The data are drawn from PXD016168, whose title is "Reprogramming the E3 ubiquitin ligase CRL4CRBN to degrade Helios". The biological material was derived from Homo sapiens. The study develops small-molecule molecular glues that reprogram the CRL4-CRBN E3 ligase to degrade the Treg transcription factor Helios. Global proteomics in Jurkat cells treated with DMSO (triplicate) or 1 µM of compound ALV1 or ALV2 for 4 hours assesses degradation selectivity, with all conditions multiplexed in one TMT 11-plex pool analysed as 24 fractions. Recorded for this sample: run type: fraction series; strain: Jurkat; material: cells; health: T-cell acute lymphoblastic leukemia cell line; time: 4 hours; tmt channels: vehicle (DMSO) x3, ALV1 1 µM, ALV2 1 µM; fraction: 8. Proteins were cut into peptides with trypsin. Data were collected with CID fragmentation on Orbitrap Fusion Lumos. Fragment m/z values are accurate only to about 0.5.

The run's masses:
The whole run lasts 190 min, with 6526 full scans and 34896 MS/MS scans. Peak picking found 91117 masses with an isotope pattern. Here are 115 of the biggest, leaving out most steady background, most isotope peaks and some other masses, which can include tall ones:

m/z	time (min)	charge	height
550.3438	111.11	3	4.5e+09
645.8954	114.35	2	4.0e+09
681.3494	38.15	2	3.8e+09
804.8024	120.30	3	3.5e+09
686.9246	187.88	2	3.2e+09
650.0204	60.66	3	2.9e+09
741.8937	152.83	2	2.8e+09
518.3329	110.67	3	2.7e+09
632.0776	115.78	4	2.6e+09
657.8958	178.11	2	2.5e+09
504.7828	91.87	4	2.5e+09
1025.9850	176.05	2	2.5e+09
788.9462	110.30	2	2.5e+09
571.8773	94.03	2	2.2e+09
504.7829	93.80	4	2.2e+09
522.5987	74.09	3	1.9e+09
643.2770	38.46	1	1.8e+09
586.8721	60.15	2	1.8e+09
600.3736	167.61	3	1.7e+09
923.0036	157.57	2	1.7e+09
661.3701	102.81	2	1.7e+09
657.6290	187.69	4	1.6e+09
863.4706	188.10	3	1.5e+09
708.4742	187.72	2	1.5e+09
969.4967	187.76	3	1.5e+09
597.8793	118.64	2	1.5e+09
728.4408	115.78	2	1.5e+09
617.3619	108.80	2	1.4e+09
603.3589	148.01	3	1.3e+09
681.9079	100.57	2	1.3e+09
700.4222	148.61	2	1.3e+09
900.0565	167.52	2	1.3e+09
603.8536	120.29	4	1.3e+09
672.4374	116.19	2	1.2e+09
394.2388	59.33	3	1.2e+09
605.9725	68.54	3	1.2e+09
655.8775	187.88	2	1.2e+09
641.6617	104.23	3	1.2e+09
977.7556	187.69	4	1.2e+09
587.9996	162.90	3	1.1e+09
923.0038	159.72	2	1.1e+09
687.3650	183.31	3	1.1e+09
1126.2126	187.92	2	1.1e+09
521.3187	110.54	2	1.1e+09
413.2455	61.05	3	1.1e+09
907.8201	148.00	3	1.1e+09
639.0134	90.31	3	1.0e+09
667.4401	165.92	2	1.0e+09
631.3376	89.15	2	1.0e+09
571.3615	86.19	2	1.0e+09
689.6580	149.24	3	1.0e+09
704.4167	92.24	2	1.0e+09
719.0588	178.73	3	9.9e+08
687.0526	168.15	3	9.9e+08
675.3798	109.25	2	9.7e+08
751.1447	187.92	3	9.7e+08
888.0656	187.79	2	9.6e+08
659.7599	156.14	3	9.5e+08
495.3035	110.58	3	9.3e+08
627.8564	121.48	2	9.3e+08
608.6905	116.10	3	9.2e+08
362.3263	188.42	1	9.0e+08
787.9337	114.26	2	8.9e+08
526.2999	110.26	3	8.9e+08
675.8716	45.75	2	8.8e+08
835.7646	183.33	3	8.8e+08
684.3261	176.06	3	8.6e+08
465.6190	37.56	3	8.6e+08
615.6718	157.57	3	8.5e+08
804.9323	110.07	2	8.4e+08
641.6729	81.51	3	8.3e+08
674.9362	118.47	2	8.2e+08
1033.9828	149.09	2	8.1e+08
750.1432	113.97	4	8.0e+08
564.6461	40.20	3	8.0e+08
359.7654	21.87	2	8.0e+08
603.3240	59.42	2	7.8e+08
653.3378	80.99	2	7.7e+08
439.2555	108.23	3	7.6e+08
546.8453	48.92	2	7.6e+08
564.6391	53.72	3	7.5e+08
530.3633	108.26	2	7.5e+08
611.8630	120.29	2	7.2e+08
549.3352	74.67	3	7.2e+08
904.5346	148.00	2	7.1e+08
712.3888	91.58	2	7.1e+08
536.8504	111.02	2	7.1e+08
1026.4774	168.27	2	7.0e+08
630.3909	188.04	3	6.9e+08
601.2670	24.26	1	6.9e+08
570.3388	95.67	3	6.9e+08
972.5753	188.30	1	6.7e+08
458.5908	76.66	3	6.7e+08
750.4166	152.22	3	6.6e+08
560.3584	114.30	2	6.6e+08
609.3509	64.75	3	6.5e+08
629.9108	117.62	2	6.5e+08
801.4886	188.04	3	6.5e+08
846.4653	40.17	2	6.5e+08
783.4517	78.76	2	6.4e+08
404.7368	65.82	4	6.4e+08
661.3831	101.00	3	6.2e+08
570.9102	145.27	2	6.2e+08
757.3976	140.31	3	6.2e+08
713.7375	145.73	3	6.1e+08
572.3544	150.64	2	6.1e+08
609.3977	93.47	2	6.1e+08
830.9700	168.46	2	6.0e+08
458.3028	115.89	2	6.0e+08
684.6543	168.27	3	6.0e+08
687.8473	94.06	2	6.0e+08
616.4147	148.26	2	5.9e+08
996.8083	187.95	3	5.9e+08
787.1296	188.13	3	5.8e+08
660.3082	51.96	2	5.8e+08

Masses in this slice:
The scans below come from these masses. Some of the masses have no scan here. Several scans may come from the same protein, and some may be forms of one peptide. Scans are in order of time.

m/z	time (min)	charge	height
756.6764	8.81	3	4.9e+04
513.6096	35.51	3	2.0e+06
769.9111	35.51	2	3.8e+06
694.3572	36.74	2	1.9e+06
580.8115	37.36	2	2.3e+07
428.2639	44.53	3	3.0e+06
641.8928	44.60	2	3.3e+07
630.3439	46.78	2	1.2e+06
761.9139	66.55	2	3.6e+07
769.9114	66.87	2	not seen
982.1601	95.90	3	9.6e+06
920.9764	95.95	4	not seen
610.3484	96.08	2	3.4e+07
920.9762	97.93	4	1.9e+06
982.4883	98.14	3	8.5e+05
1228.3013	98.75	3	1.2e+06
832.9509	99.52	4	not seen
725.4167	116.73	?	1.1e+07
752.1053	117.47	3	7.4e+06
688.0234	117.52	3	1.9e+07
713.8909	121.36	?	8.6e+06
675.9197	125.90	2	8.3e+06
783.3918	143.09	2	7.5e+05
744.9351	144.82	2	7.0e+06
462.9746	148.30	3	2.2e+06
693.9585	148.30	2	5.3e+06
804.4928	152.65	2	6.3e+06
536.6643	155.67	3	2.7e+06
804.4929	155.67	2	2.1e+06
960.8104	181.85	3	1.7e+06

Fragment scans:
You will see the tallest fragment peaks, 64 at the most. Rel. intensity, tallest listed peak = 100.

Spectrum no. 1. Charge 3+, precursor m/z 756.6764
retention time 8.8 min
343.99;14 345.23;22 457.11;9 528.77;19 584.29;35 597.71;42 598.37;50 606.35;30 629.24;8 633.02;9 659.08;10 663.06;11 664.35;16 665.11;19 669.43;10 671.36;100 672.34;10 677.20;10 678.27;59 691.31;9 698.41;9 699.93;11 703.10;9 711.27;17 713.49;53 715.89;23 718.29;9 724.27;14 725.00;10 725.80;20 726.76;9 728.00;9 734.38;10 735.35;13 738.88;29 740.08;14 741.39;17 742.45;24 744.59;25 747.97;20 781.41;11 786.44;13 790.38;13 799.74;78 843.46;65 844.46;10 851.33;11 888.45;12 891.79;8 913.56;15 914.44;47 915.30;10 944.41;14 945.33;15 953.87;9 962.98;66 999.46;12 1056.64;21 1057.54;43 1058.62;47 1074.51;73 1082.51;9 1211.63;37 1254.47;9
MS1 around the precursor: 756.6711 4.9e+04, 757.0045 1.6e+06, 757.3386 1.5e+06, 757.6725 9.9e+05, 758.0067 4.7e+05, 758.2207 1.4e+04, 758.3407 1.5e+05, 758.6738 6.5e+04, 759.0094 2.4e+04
What it could be:
#1 [+229.1629]-NGGGGGGGGSGLHC[+57.0215]AGN[+0.9840]GGGGGGGPR, 90%
Source protein: Sorting nexin-27 (SNX27, Q96L92)
Assignments: 671.36 y9, 786.44 y10, 843.46 y11, 914.44 y12, 1074.51 y13, 1211.63 y14, 606.35 y14 2+, 663.06 y15 2+, 691.31 y16 2+, 962.98 y25 2+, 944.41 b11, 1057.54 b12, 597.71 b13 2+, 678.27 b14 2+, 713.49 b15 2+, 799.74 b17 2+, 913.56 b21 2+, 790.38 b17-H2O 2+, 672.34 y9 iso1, 844.46 y11 iso1, 915.30 y12 iso1

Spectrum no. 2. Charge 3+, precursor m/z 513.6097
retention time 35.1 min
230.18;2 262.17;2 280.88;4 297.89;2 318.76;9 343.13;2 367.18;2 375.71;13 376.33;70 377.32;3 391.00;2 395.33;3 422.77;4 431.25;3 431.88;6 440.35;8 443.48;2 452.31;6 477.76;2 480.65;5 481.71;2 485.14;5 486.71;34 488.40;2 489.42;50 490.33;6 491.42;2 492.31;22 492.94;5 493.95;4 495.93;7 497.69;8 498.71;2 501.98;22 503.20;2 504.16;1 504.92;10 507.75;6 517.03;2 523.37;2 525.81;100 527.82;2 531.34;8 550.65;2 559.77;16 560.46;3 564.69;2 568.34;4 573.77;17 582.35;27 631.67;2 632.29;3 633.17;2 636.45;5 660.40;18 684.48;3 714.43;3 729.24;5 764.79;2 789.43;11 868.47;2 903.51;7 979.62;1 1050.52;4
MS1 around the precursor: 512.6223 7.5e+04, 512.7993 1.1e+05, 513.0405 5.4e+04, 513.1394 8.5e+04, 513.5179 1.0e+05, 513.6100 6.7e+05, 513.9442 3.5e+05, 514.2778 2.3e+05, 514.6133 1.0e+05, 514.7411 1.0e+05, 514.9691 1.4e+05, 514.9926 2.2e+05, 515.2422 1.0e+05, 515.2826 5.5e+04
What it could be:
#1 [+229.1629]-DSVEENM[+15.9949]LK[+229.1629], 99%
Source protein: Helicase-like transcription factor (HLTF, Q14527)
Assignments: 376.33 y1, 489.42 y2, 636.45 y3, 318.76 y3 2+, 375.71 y4 2+, 440.35 y5 2+, 504.92 y6 2+, 531.34 b3, 660.40 b4, 789.43 b5, 395.33 b5 2+, 903.51 b6, 452.31 b6 2+, 1050.52 b7, 525.81 b7 2+, 582.35 b8 2+, 377.32 y1 iso1, 490.33 y2 iso1

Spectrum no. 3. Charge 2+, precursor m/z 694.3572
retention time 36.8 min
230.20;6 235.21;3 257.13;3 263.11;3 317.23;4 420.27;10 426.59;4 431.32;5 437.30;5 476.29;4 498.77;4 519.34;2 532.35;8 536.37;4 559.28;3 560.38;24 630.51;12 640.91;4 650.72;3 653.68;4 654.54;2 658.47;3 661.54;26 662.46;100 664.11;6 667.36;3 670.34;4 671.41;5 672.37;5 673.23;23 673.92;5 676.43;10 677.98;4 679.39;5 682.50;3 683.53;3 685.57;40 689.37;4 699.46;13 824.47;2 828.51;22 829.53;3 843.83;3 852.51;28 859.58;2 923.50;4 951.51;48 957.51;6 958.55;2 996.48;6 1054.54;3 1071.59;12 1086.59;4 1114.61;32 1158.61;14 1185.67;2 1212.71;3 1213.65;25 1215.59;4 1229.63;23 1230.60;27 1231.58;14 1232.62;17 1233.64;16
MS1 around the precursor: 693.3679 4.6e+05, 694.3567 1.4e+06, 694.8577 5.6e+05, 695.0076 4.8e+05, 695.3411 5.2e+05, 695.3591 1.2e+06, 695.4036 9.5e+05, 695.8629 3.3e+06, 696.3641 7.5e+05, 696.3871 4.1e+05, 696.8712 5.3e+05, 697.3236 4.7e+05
What it could be:
#1 [+229.1629]-SNEEYVYVR, 99%
Source protein: Zinc finger protein 40 (HIVEP1, P15822) (or a close relative)
Assignments: 437.30 y3, 699.46 y5, 828.51 y6, 957.51 y7, 1071.59 y8, 317.23 b1, 431.32 b2, 560.38 b3, 689.37 b4, 852.51 b5, 951.51 b6, 1114.61 b7, 1213.65 b8, 420.27 y3-NH3, 519.34 y4-NH3, 682.50 y5-NH3, 1054.54 y8-NH3, 671.41 b4-H2O, 532.35 a3, 824.47 a5, 923.50 a6, 1086.59 a7, 1185.67 a8, 685.57 precursor-H2O 2+, 829.53 y6 iso1, 958.55 y7 iso1

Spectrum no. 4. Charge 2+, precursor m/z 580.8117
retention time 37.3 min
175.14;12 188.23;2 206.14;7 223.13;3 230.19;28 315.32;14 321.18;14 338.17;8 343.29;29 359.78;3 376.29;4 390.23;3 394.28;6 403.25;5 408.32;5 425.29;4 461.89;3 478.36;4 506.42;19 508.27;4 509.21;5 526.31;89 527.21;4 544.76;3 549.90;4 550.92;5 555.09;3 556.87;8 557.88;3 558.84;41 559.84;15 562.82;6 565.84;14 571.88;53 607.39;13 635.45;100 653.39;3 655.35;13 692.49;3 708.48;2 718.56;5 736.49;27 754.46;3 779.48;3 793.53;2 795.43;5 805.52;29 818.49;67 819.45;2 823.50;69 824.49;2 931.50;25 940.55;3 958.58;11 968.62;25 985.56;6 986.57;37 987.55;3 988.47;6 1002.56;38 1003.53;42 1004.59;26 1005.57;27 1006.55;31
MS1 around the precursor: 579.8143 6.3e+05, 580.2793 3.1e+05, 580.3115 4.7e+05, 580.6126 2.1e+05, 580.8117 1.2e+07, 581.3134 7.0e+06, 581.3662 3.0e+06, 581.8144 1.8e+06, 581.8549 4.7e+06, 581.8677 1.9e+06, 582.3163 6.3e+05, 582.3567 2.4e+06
What it could be:
#1 [+229.1629]-LYETSYR, 99%
Source protein: General transcription factor 3C polypeptide 4 (GTF3C4, Q9UKN8)
Assignments: 175.14 y1, 338.17 y2, 425.29 y3, 526.31 y4, 655.35 y5, 818.49 y6, 343.29 b1, 506.42 b2, 635.45 b3, 736.49 b4, 823.50 b5, 986.57 b6, 321.18 y2-NH3, 408.32 y3-NH3, 508.27 y4-H2O, 509.21 y4-NH3, 718.56 b4-H2O, 805.52 b5-H2O, 968.62 b6-H2O, 315.32 a1, 478.36 a2, 607.39 a3, 708.48 a4, 958.58 a6, 571.88 precursor-H2O 2+, 527.21 y4 iso1, 819.45 y6 iso1, 824.49 b5 iso1, 987.55 b6 iso1

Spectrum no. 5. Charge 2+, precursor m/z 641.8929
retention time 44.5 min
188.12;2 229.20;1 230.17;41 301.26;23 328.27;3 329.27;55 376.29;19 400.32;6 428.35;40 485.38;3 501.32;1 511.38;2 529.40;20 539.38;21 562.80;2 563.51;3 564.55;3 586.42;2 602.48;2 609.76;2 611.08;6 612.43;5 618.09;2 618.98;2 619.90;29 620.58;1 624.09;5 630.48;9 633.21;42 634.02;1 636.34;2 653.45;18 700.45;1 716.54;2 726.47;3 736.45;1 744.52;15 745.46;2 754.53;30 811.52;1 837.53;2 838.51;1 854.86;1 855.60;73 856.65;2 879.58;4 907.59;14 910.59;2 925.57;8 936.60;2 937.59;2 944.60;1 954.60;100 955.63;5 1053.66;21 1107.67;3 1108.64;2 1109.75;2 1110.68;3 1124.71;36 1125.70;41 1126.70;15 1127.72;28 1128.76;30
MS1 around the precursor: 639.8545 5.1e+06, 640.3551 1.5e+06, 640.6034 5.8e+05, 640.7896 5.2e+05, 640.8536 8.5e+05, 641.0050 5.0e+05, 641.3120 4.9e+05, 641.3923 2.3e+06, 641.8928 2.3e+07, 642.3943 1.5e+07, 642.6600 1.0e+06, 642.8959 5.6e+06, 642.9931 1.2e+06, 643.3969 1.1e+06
What it could be:
#1 [+229.1629]-VVTTNYK[+229.1629], 99%
Source protein: General transcription factor IIF subunit 2 (GTF2F2, P13984)
Assignments: 376.29 y1, 539.38 y2, 653.45 y3, 754.53 y4, 855.60 y5, 954.60 y6, 329.27 b1, 428.35 b2, 529.40 b3, 630.48 b4, 744.52 b5, 907.59 b6, 636.34 y3-NH3, 936.60 y6-H2O, 612.43 b4-H2O, 726.47 b5-H2O, 301.26 a1, 400.32 a2, 879.58 a6, 633.21 precursor-H2O 2+, 745.46 b5 iso1, 856.65 y5 iso1, 955.63 y6 iso1

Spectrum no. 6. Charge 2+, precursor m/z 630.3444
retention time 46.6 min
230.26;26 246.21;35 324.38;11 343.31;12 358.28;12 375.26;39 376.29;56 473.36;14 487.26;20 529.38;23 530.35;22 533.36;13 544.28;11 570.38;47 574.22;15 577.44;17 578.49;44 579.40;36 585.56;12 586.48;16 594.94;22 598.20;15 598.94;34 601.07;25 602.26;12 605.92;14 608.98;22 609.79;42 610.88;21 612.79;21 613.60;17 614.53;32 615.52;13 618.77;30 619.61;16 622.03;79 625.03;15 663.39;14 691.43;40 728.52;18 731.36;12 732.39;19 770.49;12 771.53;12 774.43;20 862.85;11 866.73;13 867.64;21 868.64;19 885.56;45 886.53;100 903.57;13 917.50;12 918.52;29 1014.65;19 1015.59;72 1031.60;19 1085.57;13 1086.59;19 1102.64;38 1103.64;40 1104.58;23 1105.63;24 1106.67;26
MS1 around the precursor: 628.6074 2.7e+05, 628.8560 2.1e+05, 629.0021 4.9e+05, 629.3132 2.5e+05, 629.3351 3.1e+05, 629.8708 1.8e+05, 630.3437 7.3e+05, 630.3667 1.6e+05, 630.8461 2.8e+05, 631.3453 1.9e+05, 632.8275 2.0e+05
What it could be:
#1 [+229.1629]-LGELQDEAR, 99%
Source protein: TIR domain-containing adapter molecule 1 (TICAM1, Q8IUC6)
Assignments: 246.21 y2, 375.26 y3, 731.36 y6, 917.50 y8, 343.31 b1, 529.38 b3, 770.49 b5, 885.56 b6, 1014.65 b7, 1085.57 b8

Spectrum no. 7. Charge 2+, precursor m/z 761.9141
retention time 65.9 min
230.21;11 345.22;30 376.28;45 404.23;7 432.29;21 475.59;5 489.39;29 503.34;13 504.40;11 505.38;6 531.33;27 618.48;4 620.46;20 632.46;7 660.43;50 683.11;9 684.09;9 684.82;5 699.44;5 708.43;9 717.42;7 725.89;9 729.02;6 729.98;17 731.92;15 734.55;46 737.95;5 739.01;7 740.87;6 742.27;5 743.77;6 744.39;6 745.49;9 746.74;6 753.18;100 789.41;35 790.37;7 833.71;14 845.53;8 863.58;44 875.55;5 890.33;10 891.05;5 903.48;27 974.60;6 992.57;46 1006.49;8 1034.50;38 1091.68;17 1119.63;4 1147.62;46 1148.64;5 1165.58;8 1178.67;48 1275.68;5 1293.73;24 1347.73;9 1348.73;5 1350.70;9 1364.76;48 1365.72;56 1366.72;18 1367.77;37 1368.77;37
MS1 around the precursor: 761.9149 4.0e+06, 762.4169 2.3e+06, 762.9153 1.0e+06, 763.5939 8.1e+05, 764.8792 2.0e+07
Against scan 2, the neutral mass is about 15.99 Da lighter. Shared peaks include scan 2's b3, b4, b5, b6, y1 and y2. Shifted by that mass: scan 2's b7 to 1034.50, y3 to 620.46.
What it could be:
#1 [+229.1629]-DSVEENMLK[+229.1629], 99%
Source protein: Helicase-like transcription factor (HLTF, Q14527)
Assignments: 376.28 y1, 489.39 y2, 620.46 y3, 734.55 y4, 863.58 y5, 992.57 y6, 1091.68 y7, 1178.67 y8, 345.22 b1, 432.29 b2, 531.33 b3, 660.43 b4, 789.41 b5, 903.48 b6, 1034.50 b7, 1147.62 b8, 717.42 y4-NH3, 845.53 y5-H2O, 974.60 y6-H2O, 404.23 a2, 503.34 a3, 632.46 a4, 875.55 a6, 1006.49 a7, 1119.63 a8, 753.18 precursor-H2O 2+, 790.37 b5 iso1, 1148.64 b8 iso1

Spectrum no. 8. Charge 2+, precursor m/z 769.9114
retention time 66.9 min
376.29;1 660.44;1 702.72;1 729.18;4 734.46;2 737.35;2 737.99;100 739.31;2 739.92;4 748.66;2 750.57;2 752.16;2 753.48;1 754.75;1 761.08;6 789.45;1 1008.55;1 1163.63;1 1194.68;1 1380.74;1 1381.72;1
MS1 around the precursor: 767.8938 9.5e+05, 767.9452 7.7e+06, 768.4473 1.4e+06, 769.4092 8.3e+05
Same neutral mass as scan 2, in a different charge state, but 32 min later. Shared peaks include that scan's b4, b5 and y1.
What it could be:
#1 [+229.1629]-DSVEENM[+15.9949]LK[+229.1629], 90%
Source protein: Helicase-like transcription factor (HLTF, Q14527)
Assignments: 376.29 y1, 660.44 b4, 789.45 b5, 1163.63 b8, 761.08 precursor-H2O 2+

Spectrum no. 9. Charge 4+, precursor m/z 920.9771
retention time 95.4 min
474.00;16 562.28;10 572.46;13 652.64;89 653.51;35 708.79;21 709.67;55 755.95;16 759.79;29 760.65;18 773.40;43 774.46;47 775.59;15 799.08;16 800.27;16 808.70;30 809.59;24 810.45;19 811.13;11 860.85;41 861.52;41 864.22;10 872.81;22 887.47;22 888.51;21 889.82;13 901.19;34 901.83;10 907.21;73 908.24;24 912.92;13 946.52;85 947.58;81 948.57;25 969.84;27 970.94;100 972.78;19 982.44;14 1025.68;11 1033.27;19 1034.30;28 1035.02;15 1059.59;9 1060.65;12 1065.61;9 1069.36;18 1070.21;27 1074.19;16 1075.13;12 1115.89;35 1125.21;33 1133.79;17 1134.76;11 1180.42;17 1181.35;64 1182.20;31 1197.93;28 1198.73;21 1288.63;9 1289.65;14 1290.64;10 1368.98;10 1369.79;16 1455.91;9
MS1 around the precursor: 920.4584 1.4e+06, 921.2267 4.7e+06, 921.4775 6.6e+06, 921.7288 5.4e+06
What it could be:
#1 [+229.1629]-NTNTINN[+0.9840]GTQQQAQSMTTTIK[+229.1629]PGDDWK[+229.1629], 55%
#2 [+229.1629]-N[+0.9840]TNTINNGTQQQAQSMTTTIK[+229.1629]PGDDWK[+229.1629], 10%
#3 [+229.1629]-NTNTIN[+0.9840]NGTQQQAQSMTTTIK[+229.1629]PGDDWK[+229.1629], 10%
#4 [+229.1629]-NTN[+0.9840]TINNGTQQQAQSMTTTIK[+229.1629]PGDDWK[+229.1629], 10%
Source protein: Probable ATP-dependent RNA helicase DDX6 (DDX6, P26196)
Assignments for the first candidate: 562.28 y2, 946.52 y6, 474.00 y6 2+, 652.64 y7 2+, 969.84 y13 2+, 1069.36 y15 2+, 755.95 y16 3+, 773.40 b5, 887.47 b6, 1059.59 b8, 1288.63 b10, 808.70 b13 2+, 872.81 b14 2+, 907.21 b15-H2O 2+

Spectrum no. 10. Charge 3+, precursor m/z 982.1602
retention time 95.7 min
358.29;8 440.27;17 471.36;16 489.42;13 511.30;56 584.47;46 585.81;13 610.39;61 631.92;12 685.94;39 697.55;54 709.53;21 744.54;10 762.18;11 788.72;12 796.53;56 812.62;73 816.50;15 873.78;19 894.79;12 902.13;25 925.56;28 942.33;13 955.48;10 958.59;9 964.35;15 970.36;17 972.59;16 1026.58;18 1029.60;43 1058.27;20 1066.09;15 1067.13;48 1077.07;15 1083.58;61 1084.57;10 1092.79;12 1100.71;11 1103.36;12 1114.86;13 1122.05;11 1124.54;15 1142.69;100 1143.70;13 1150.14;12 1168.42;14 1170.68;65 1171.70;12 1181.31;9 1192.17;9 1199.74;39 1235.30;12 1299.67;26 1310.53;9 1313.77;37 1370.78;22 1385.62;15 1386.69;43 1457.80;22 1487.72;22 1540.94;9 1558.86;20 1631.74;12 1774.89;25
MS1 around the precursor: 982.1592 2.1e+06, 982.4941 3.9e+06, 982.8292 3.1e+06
What it could be:
#1 [+229.1629]-QLLLDC[+57.0215]GLGNGSTSESGTESVVAQHR, 99%
Source protein: TATA-binding protein-associated factor 172 (BTAF1, O14981)
Assignments: 440.27 y3, 511.30 y4, 610.39 y5, 709.53 y6, 796.53 y7, 925.56 y8, 1026.58 y9, 1083.58 y10, 1170.68 y11, 585.81 y11 2+, 1299.67 y12, 1386.69 y13, 1487.72 y14, 744.54 y14 2+, 1631.74 y16, 816.50 y16 2+, 873.78 y17 2+, 902.13 y18 2+, 958.59 y19 2+, 1067.13 y21 2+, 1124.54 y22 2+, 1181.31 y23 2+, 358.29 b1, 471.36 b2, 584.47 b3, 697.55 b4, 812.62 b5, 972.59 b6, 1029.60 b7, 1142.69 b8, 1199.74 b9, 1313.77 b10, 1370.78 b11, 685.94 b11 2+, 1457.80 b12, 1558.86 b13, 1774.89 b15, 1168.42 b21 2+, 1385.62 b25 2+, 1058.27 y21-H2O 2+, 955.48 b6-NH3, 1066.09 b19-H2O 2+, 1084.57 y10 iso1, 1143.70 b8 iso1, 1171.70 y11 iso1

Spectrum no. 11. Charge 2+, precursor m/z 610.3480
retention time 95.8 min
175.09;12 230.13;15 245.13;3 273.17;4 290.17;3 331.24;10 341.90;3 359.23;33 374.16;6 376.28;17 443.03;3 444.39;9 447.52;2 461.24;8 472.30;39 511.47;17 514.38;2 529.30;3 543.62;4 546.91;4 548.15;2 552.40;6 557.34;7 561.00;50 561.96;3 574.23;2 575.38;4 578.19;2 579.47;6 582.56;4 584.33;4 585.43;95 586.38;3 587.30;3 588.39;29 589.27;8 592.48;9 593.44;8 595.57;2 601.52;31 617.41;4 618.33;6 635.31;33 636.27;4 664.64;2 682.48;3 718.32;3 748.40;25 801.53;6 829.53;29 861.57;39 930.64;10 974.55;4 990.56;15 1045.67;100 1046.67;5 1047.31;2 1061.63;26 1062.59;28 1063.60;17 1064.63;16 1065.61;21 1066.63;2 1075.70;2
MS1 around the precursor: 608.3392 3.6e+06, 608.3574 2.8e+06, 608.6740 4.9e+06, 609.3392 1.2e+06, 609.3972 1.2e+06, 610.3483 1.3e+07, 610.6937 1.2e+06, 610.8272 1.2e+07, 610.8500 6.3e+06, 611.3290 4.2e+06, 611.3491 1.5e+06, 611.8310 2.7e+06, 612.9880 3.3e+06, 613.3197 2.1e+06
What it could be:
#1 [+229.1629]-EILPFTDR, 99%
Source protein: General transcription factor 3C polypeptide 4 (GTF3C4, Q9UKN8)
Assignments: 175.09 y1, 290.17 y2, 635.31 y5, 748.40 y6, 861.57 y7, 359.23 b1, 472.30 b2, 585.43 b3, 682.48 b4, 829.53 b5, 930.64 b6, 1045.67 b7, 273.17 y2-NH3, 374.16 y3-NH3, 617.41 y5-H2O, 618.33 y5-NH3, 331.24 a1, 444.39 a2, 557.34 a3, 801.53 a5, 601.52 precursor-H2O 2+, 586.38 b3 iso1, 636.27 y5 iso1, 1046.67 b7 iso1

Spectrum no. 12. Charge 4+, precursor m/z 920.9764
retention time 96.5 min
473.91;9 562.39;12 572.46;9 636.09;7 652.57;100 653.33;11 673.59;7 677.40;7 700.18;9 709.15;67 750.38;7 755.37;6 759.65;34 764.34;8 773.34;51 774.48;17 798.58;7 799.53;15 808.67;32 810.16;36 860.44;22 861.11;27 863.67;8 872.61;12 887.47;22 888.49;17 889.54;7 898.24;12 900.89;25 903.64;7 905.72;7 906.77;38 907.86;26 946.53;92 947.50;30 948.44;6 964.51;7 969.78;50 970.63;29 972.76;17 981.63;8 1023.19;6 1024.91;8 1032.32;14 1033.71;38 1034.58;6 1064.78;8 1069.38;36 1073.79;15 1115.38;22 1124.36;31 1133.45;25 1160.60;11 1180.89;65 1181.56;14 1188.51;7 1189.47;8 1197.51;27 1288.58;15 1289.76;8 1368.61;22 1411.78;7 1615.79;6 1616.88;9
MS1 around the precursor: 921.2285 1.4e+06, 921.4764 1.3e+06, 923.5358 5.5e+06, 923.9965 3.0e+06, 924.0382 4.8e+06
What it could be:
#1 [+229.1629]-NTNTINN[+0.9840]GTQQQAQSMTTTIK[+229.1629]PGDDWK[+229.1629], 45%
#2 [+229.1629]-N[+0.9840]TNTINNGTQQQAQSMTTTIK[+229.1629]PGDDWK[+229.1629], 20%
#3 [+229.1629]-NTN[+0.9840]TINNGTQQQAQSMTTTIK[+229.1629]PGDDWK[+229.1629], 10%
#4 [+229.1629]-NTNTIN[+0.9840]NGTQQQAQSMTTTIK[+229.1629]PGDDWK[+229.1629], 10%
Source protein: Probable ATP-dependent RNA helicase DDX6 (DDX6, P26196)
Assignments for the first candidate: 562.39 y2, 677.40 y3, 946.53 y6, 473.91 y6 2+, 652.57 y7 2+, 759.65 y9 2+, 810.16 y10 2+, 860.44 y11 2+, 969.78 y13 2+, 1033.71 y14 2+, 1069.38 y15 2+, 1197.51 y17 2+, 798.58 y17 3+, 773.34 b5, 887.47 b6, 1160.60 b9, 1288.58 b10, 1615.79 b13, 808.67 b13 2+, 872.61 b14 2+, 981.63 b16 2+, 1032.32 b17 2+, 1189.47 b20 2+, 1368.61 b21 2+, 755.37 b5-H2O, 799.53 b13-H2O 2+, 863.67 b14-H2O 2+, 1023.19 b17-H2O 2+, 1180.89 b20-H2O 2+, 709.15 y8 2+ or b11 2+, 1073.79 b18-H2O 2+ or y25-H2O 3+, 1124.36 b19-H2O 2+ or y16-H2O 2+, 1133.45 y16 2+ or b19 2+, 774.48 b5 iso1, 947.50 y6 iso1, 1289.76 b10 iso1

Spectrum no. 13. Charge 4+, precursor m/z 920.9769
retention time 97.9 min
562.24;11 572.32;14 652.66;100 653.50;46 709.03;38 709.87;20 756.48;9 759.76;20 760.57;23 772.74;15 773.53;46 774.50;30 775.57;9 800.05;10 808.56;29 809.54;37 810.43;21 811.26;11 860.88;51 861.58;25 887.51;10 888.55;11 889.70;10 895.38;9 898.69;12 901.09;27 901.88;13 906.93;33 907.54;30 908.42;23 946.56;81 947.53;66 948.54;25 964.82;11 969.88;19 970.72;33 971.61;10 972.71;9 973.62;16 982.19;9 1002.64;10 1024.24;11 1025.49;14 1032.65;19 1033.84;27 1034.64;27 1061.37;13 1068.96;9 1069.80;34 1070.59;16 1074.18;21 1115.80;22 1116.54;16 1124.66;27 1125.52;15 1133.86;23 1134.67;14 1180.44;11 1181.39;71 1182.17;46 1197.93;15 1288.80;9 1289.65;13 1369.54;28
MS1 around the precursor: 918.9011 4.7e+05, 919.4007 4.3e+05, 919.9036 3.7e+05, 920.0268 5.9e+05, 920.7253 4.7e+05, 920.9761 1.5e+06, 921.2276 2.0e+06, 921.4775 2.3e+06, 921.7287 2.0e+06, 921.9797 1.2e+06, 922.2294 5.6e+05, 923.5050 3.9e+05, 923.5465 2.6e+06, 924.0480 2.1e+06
What it could be:
#1 [+229.1629]-NTNTINN[+0.9840]GTQQQAQSMTTTIK[+229.1629]PGDDWK[+229.1629], 60%
#2 [+229.1629]-N[+0.9840]TNTINNGTQQQAQSMTTTIK[+229.1629]PGDDWK[+229.1629], 15%
#3 [+229.1629]-NTN[+0.9840]TINNGTQQQAQSMTTTIK[+229.1629]PGDDWK[+229.1629], 10%
#4 [+229.1629]-NTNTIN[+0.9840]NGTQQQAQSMTTTIK[+229.1629]PGDDWK[+229.1629], 10%
Source protein: Probable ATP-dependent RNA helicase DDX6 (DDX6, P26196)
Assignments for the first candidate: 562.24 y2, 946.56 y6, 652.66 y7 2+, 969.88 y13 2+, 1033.84 y14 2+, 1068.96 y15 2+, 773.53 b5, 887.51 b6, 1002.64 b7, 1288.80 b10, 808.56 b13 2+, 906.93 b15-H2O 2+, 709.03 y8 2+ or b11 2+, 774.50 b5 iso1

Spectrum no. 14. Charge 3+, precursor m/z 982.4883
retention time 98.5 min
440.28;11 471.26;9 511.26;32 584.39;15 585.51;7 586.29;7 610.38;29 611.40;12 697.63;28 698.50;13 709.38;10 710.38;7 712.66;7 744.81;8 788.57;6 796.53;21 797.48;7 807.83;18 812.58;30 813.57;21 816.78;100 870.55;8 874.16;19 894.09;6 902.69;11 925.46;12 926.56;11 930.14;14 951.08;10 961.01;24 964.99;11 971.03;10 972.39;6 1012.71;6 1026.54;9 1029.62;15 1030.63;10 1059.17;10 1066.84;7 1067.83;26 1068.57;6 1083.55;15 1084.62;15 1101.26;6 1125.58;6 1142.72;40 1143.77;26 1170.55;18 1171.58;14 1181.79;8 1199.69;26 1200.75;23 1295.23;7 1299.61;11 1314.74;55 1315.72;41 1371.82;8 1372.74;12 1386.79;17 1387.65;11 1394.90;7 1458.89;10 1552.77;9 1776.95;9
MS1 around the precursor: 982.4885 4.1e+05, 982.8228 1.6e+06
Against scan 10, this peptide measures about 0.98 Da heavier. Shared peaks include that scan's y8, y9, y10, y11, y12, y13, y16 2+ and y17 2+.
What it could be:
#1 [+229.1629]-QLLLDC[+57.0215]GLGN[+0.9840]GSTSESGTESVVAQHR, 95%
Source protein: TATA-binding protein-associated factor 172 (BTAF1, O14981)
Assignments: 440.28 y3, 511.26 y4, 610.38 y5, 709.38 y6, 796.53 y7, 925.46 y8, 1026.54 y9, 1083.55 y10, 1170.55 y11, 1299.61 y12, 1386.79 y13, 816.78 y16 2+, 874.16 y17 2+, 902.69 y18 2+, 1067.83 y21 2+, 471.26 b2, 584.39 b3, 697.63 b4, 812.58 b5, 1029.62 b7, 1142.72 b8, 1199.69 b9, 1314.74 b10, 1371.82 b11, 1458.89 b12, 1012.71 b7-NH3, 585.51 b3 iso1, 611.40 y5 iso1, 698.50 b4 iso1, 797.48 y7 iso1, 1030.63 b7 iso1, 1143.77 b8 iso1, 1171.58 y11 iso1, 1200.75 b9 iso1, 1315.72 b10 iso1, 1387.65 y13 iso1

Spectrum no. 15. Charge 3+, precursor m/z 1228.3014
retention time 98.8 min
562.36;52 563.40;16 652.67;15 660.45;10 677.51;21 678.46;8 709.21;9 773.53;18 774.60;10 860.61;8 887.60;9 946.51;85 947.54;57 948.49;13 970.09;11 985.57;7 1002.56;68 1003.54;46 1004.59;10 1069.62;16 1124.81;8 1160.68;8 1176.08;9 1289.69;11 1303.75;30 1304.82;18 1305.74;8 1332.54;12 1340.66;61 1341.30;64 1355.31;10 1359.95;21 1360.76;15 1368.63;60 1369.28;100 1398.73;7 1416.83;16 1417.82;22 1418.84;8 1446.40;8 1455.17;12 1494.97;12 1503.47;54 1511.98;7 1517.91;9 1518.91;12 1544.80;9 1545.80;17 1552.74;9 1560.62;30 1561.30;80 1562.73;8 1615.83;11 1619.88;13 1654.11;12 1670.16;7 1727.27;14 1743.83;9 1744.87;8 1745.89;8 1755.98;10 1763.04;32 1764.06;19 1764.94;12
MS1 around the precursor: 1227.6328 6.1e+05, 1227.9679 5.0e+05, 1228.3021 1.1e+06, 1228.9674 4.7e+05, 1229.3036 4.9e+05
What it could be:
#1 [+229.1629]-NTNTINN[+0.9840]GTQQQAQSMTTTIK[+229.1629]PGDDWK[+229.1629] isolated at M+2, 85%
Source protein: Probable ATP-dependent RNA helicase DDX6 (DDX6, P26196)
Assignments: 562.36 y2, 677.51 y3, 946.51 y6, 1303.75 y7, 652.67 y7 2+, 1416.83 y8, 1517.91 y9, 860.61 y11 2+, 1340.66 y20 2+, 1455.17 y22 2+, 660.45 b4, 773.53 b5, 887.60 b6, 1002.56 b7, 1160.68 b9, 1544.80 b12, 1615.83 b13, 1743.83 b14, 1368.63 b21 2+, 1560.62 b25 2+, 985.57 b7-NH3, 1398.73 b11-H2O, 709.21 y8 2+ or b11 2+, 563.40 y2 iso1, 678.46 y3 iso1, 774.60 b5 iso1, 947.54 y6 iso1, 1003.54 b7 iso1, 1304.82 y7 iso1, 1744.87 b14 iso1

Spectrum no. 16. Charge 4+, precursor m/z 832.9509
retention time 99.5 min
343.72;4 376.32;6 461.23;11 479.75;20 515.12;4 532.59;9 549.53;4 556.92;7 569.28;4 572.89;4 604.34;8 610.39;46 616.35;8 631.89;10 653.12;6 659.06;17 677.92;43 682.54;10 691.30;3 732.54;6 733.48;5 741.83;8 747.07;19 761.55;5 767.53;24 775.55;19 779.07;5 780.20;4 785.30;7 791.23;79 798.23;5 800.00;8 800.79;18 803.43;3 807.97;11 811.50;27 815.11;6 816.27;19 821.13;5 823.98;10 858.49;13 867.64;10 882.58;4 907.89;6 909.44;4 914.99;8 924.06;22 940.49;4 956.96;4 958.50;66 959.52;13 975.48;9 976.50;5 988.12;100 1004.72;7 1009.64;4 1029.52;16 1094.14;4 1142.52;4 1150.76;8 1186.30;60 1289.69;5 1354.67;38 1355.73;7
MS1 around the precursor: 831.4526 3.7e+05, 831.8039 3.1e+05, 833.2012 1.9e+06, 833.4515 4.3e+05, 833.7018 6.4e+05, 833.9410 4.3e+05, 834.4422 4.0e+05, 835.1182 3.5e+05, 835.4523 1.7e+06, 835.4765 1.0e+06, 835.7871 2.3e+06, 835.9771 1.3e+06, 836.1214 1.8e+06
What it could be:
#1 [+229.1629]-VK[+229.1629]PPPSPTTEGPSLQPDLAPEEAAGTQR, 99%
Source protein: PALM2-AKAP2 fusion protein (PALM2AKAP2, Q9Y2D5)
Assignments: 461.23 y4, 732.54 y7, 958.50 y9, 479.75 y9 2+, 1029.52 y10, 1142.52 y11, 1354.67 y13, 677.92 y13 2+, 741.83 y14 2+, 343.72 b2 2+, 631.89 b8 2+, 682.54 b9 2+, 747.07 b10 2+, 775.55 b11 2+, 823.98 b12 2+, 867.64 b13 2+, 924.06 b14 2+, 988.12 b15 2+, 1094.14 b17 2+, 1150.76 b18 2+, 1186.30 b19 2+, 940.49 y9-H2O, 914.99 b14-H2O 2+, 959.52 y9 iso1, 1355.73 y13 iso1

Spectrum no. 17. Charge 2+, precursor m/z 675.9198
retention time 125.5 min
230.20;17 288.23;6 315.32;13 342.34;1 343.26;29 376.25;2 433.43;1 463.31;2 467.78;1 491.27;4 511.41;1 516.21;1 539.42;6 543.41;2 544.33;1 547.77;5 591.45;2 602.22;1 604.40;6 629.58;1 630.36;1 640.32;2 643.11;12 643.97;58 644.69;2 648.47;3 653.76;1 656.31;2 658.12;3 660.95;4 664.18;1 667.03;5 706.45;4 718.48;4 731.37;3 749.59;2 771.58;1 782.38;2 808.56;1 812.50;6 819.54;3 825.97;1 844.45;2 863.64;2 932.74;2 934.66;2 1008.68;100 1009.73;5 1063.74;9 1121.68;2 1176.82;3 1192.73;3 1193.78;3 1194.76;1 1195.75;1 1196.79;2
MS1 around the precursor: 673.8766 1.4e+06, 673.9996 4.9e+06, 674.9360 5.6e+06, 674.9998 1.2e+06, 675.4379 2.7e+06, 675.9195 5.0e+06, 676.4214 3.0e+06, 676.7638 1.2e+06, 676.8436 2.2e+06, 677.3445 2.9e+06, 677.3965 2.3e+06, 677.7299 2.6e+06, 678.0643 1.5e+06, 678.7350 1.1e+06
What it could be:
#1 [+229.1629]-IPVPINAELR, 99%
Source protein: TATA-binding protein-associated factor 172 (BTAF1, O14981)
Assignments: 288.23 y2, 812.50 y7, 1008.68 y9, 343.26 b1, 539.42 b3, 749.59 b5, 863.64 b6, 934.66 b7, 1063.74 b8, 1176.82 b9, 315.32 a1, 667.03 precursor-H2O 2+, 1009.73 y9 iso1

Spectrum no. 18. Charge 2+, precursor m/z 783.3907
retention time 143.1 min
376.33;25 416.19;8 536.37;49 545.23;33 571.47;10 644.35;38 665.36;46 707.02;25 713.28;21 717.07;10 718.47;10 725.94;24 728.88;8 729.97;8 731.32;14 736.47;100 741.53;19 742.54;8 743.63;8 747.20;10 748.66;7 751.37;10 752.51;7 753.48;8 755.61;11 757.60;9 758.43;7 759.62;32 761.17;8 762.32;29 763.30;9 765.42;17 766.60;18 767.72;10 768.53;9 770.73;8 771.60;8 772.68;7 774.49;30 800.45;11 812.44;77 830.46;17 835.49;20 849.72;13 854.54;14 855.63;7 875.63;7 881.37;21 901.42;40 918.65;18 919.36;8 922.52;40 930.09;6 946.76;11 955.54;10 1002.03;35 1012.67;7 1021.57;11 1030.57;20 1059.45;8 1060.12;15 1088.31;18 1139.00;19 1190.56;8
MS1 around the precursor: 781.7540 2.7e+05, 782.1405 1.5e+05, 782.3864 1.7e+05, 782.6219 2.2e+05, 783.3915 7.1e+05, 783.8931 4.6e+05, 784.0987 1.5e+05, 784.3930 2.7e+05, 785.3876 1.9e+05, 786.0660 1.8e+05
What it could be:
#1 [+42.0106]-MEIEVSVAEC[+57.0215]K[+229.1629], 99%
Source protein: PALM2-AKAP2 fusion protein (PALM2AKAP2, Q9Y2D5)
Assignments: 376.33 y1, 536.37 y2, 665.36 y3, 736.47 y4, 835.49 y5, 922.52 y6, 1021.57 y7, 416.19 b3, 545.23 b4, 644.35 b5, 731.32 b6, 830.46 b7, 901.42 b8, 1030.57 b9, 1190.56 b10, 713.28 b6-H2O, 812.44 b7-H2O, 774.49 precursor-H2O 2+

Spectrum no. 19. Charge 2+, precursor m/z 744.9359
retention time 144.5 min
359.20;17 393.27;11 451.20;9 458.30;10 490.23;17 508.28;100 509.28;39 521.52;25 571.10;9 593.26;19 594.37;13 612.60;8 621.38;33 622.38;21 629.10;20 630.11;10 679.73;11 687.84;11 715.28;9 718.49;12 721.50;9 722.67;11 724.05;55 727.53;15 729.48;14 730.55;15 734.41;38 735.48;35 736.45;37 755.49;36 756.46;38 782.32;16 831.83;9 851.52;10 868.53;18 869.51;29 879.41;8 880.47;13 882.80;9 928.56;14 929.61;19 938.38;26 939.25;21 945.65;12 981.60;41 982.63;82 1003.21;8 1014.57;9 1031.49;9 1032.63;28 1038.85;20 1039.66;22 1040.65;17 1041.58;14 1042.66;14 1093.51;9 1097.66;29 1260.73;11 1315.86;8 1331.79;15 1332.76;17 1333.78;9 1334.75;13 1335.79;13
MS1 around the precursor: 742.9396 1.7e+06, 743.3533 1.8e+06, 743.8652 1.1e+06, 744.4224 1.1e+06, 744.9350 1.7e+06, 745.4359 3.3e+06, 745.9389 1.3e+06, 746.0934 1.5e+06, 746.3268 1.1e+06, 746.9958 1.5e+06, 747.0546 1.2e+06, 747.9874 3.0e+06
What it could be:
#1 [+229.1629]-YDILPLSPVSR, 99%
Source protein: CTD nuclear envelope phosphatase 1 (CTDNEP1, O95476)
Assignments: 458.30 y4, 755.49 y7, 868.53 y8, 981.60 y9, 393.27 b1, 508.28 b2, 621.38 b3, 734.41 b4, 1031.49 b7, 851.52 y8-NH3, 490.23 b2-H2O, 593.26 a3, 509.28 b2 iso1

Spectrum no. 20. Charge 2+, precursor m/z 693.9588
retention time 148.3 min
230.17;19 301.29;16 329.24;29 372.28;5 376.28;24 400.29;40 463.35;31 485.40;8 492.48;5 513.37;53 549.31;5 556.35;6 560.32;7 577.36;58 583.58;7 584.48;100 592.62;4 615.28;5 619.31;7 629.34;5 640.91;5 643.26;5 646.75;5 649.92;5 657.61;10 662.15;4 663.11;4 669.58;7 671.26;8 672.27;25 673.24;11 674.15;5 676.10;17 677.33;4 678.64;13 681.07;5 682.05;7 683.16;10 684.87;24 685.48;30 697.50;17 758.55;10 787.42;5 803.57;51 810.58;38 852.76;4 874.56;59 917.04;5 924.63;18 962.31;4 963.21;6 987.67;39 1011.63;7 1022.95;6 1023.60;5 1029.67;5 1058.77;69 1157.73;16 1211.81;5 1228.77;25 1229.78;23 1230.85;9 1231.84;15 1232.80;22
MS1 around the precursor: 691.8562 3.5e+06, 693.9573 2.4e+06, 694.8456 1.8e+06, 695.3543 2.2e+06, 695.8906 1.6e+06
What it could be:
#1 [+229.1629]-VALALLNSK[+229.1629], 99%
Source protein: Zinc finger protein 40 (HIVEP1, P15822)
Assignments: 376.28 y1, 463.35 y2, 577.36 y3, 803.57 y5, 874.56 y6, 987.67 y7, 1058.77 y8, 329.24 b1, 400.29 b2, 513.37 b3, 584.48 b4, 697.50 b5, 810.58 b6, 924.63 b7, 1011.63 b8, 560.32 y3-NH3, 301.29 a1, 372.28 a2, 485.40 a3, 669.58 a5, 684.87 precursor-H2O 2+

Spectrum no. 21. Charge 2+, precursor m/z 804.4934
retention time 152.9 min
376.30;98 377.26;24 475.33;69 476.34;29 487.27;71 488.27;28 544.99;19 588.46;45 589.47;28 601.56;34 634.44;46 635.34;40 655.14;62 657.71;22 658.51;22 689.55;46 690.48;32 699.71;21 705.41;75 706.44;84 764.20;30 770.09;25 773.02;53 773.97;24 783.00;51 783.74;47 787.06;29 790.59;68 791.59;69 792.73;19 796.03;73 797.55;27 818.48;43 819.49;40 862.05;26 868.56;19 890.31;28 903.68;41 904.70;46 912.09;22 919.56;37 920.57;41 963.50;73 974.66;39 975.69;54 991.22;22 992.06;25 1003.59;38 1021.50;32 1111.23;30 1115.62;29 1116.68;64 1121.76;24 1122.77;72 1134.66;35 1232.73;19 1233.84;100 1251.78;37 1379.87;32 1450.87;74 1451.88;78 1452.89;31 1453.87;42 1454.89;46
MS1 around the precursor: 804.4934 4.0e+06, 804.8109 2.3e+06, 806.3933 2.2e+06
What it could be:
#1 [+229.1629]-GAEFALTTIVK[+229.1629], 99%
Source protein: TATA-binding protein-associated factor 172 (BTAF1, O14981)
Assignments: 376.30 y1, 475.33 y2, 588.46 y3, 689.55 y4, 790.59 y5, 903.68 y6, 974.66 y7, 1121.76 y8, 487.27 b3, 634.44 b4, 705.41 b5, 818.48 b6, 919.56 b7, 1232.73 b10, 1115.62 b9-H2O, 377.26 y1 iso1, 476.34 y2 iso1, 488.27 b3 iso1

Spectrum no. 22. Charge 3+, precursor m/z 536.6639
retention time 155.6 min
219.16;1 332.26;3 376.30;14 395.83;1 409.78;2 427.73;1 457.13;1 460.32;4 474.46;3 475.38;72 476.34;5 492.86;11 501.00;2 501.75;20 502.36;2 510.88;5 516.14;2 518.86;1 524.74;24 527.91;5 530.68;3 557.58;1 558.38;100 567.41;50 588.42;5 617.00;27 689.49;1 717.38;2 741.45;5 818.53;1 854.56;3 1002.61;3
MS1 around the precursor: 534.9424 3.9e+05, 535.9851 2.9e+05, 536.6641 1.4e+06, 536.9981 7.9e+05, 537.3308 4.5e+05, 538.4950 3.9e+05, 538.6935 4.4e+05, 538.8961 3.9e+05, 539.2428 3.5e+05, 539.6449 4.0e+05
The same neutral mass as scan 21, in a different charge state, but 3 min later. The peaks in common include scan 21's b6, y1, y2 and y3.
What it could be:
#1 [+229.1629]-GAEFALTTIVK[+229.1629], 98%
Source protein: TATA-binding protein-associated factor 172 (BTAF1, O14981)
Assignments: 376.30 y1, 475.38 y2, 588.42 y3, 818.53 b6, 460.32 b7 2+, 510.88 b8 2+, 567.41 b9 2+, 1002.61 b8-H2O, 501.75 b8-H2O 2+, 558.38 b9-H2O 2+, 617.00 b10 2+ or y9-H2O 2+, 530.68 precursor-H2O 3+, 476.34 y2 iso1

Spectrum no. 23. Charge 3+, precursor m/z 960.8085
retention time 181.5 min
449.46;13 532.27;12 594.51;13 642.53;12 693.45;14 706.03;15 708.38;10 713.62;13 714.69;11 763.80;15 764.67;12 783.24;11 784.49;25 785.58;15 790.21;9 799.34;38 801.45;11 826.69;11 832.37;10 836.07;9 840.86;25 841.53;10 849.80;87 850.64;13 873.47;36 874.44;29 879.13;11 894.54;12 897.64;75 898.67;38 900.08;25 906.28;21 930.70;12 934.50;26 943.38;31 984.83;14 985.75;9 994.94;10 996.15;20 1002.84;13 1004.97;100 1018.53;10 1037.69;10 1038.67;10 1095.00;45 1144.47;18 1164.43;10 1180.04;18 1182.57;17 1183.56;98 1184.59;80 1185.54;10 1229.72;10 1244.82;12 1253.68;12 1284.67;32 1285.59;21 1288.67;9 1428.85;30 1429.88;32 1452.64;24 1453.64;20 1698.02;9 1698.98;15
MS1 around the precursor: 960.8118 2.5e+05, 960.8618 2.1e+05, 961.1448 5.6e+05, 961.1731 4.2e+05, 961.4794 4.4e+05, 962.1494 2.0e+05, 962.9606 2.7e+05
What it could be:
#1 [+229.1629]-IVTVAAISQDSNPATPNVSTNM[+15.9949]EEF, 90%
Source protein: Transcription factor Sp4 (SP4, Q02446)
Assignments: 873.47 y7, 1183.56 y10, 1284.67 y11, 1452.64 y13, 642.53 b4, 713.62 b5, 784.49 b6, 897.64 b7, 449.46 b7 2+, 984.83 b8, 1428.85 b12, 763.80 b13 2+, 799.34 b14 2+, 1698.02 b15, 849.80 b15 2+, 1004.97 b18 2+, 706.03 b12-H2O 2+, 790.21 b14-H2O 2+, 785.58 b6 iso1, 898.67 b7 iso1, 985.75 b8 iso1, 1184.59 y10 iso1, 1285.59 y11 iso1, 1429.88 b12 iso1, 1453.64 y13 iso1

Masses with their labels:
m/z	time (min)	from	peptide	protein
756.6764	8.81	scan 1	[+229.1629]-NGGGGGGGGSGLHC[+57.0215]AGN[+0.9840]GGGGGGGPR	SNX27
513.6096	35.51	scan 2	[+229.1629]-DSVEENM[+15.9949]LK[+229.1629]	HLTF
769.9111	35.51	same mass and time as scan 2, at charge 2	[+229.1629]-DSVEENM[+15.9949]LK[+229.1629]	HLTF
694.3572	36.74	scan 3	[+229.1629]-SNEEYVYVR	HIVEP1 (or a close relative)
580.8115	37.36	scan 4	[+229.1629]-LYETSYR	GTF3C4
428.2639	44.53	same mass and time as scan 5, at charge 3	[+229.1629]-VVTTNYK[+229.1629]	GTF2F2
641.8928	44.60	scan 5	[+229.1629]-VVTTNYK[+229.1629]	GTF2F2
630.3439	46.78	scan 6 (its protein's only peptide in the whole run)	[+229.1629]-LGELQDEAR	TICAM1 (rests on one peptide)
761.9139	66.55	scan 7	[+229.1629]-DSVEENMLK[+229.1629]	HLTF
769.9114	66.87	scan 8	[+229.1629]-DSVEENM[+15.9949]LK[+229.1629]	HLTF
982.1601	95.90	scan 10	[+229.1629]-QLLLDC[+57.0215]GLGNGSTSESGTESVVAQHR	BTAF1
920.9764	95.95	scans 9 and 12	[+229.1629]-NTNTINN[+0.9840]GTQQQAQSMTTTIK[+229.1629]PGDDWK[+229.1629] (site uncertain)	DDX6
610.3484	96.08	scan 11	[+229.1629]-EILPFTDR	GTF3C4
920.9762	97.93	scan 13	[+229.1629]-NTNTINN[+0.9840]GTQQQAQSMTTTIK[+229.1629]PGDDWK[+229.1629] (site uncertain)	DDX6
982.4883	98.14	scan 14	[+229.1629]-QLLLDC[+57.0215]GLGN[+0.9840]GSTSESGTESVVAQHR	BTAF1
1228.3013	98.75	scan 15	[+229.1629]-NTNTINN[+0.9840]GTQQQAQSMTTTIK[+229.1629]PGDDWK[+229.1629] isolated at M+2	DDX6
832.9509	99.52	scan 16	[+229.1629]-VK[+229.1629]PPPSPTTEGPSLQPDLAPEEAAGTQR	PALM2AKAP2
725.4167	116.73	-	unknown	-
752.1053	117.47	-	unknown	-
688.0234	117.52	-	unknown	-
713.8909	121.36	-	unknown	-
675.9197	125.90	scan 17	[+229.1629]-IPVPINAELR	BTAF1
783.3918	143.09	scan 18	[+42.0106]-MEIEVSVAEC[+57.0215]K[+229.1629]	PALM2AKAP2
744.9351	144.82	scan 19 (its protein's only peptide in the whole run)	[+229.1629]-YDILPLSPVSR	CTDNEP1 (rests on one peptide)
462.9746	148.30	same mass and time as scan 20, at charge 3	[+229.1629]-VALALLNSK[+229.1629]	HIVEP1
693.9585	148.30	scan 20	[+229.1629]-VALALLNSK[+229.1629]	HIVEP1
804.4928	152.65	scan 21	[+229.1629]-GAEFALTTIVK[+229.1629]	BTAF1
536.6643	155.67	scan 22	[+229.1629]-GAEFALTTIVK[+229.1629]	BTAF1
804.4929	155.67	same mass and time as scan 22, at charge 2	[+229.1629]-GAEFALTTIVK[+229.1629]	BTAF1
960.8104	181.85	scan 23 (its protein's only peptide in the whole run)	[+229.1629]-IVTVAAISQDSNPATPNVSTNM[+15.9949]EEF	SP4 (rests on one peptide)

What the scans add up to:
- Scans 3 and 20: 2 peptides of Zinc finger protein 40 (HIVEP1, P15822). These scans cover residues 1984-1992 and 2073-2081 of its 2718 residues. 1 of the peptides could also come from a close relative.
- Scans 4 and 11: 2 peptides of General transcription factor 3C polypeptide 4 (GTF3C4, Q9UKN8). These scans cover residues 216-222 and 752-759 of its 822 residues.
- Scans 10, 14, 17, 21 and 22: 3 peptides of TATA-binding protein-associated factor 172 (BTAF1, O14981). These scans cover residues 1026-1036, 1258-1267 and 1621-1646 of its 1849 residues.
- Scans 16 and 18: 2 peptides of PALM2-AKAP2 fusion protein (PALM2AKAP2, Q9Y2D5). These scans cover residues 232-242 and 1004-1031 of its 1103 residues.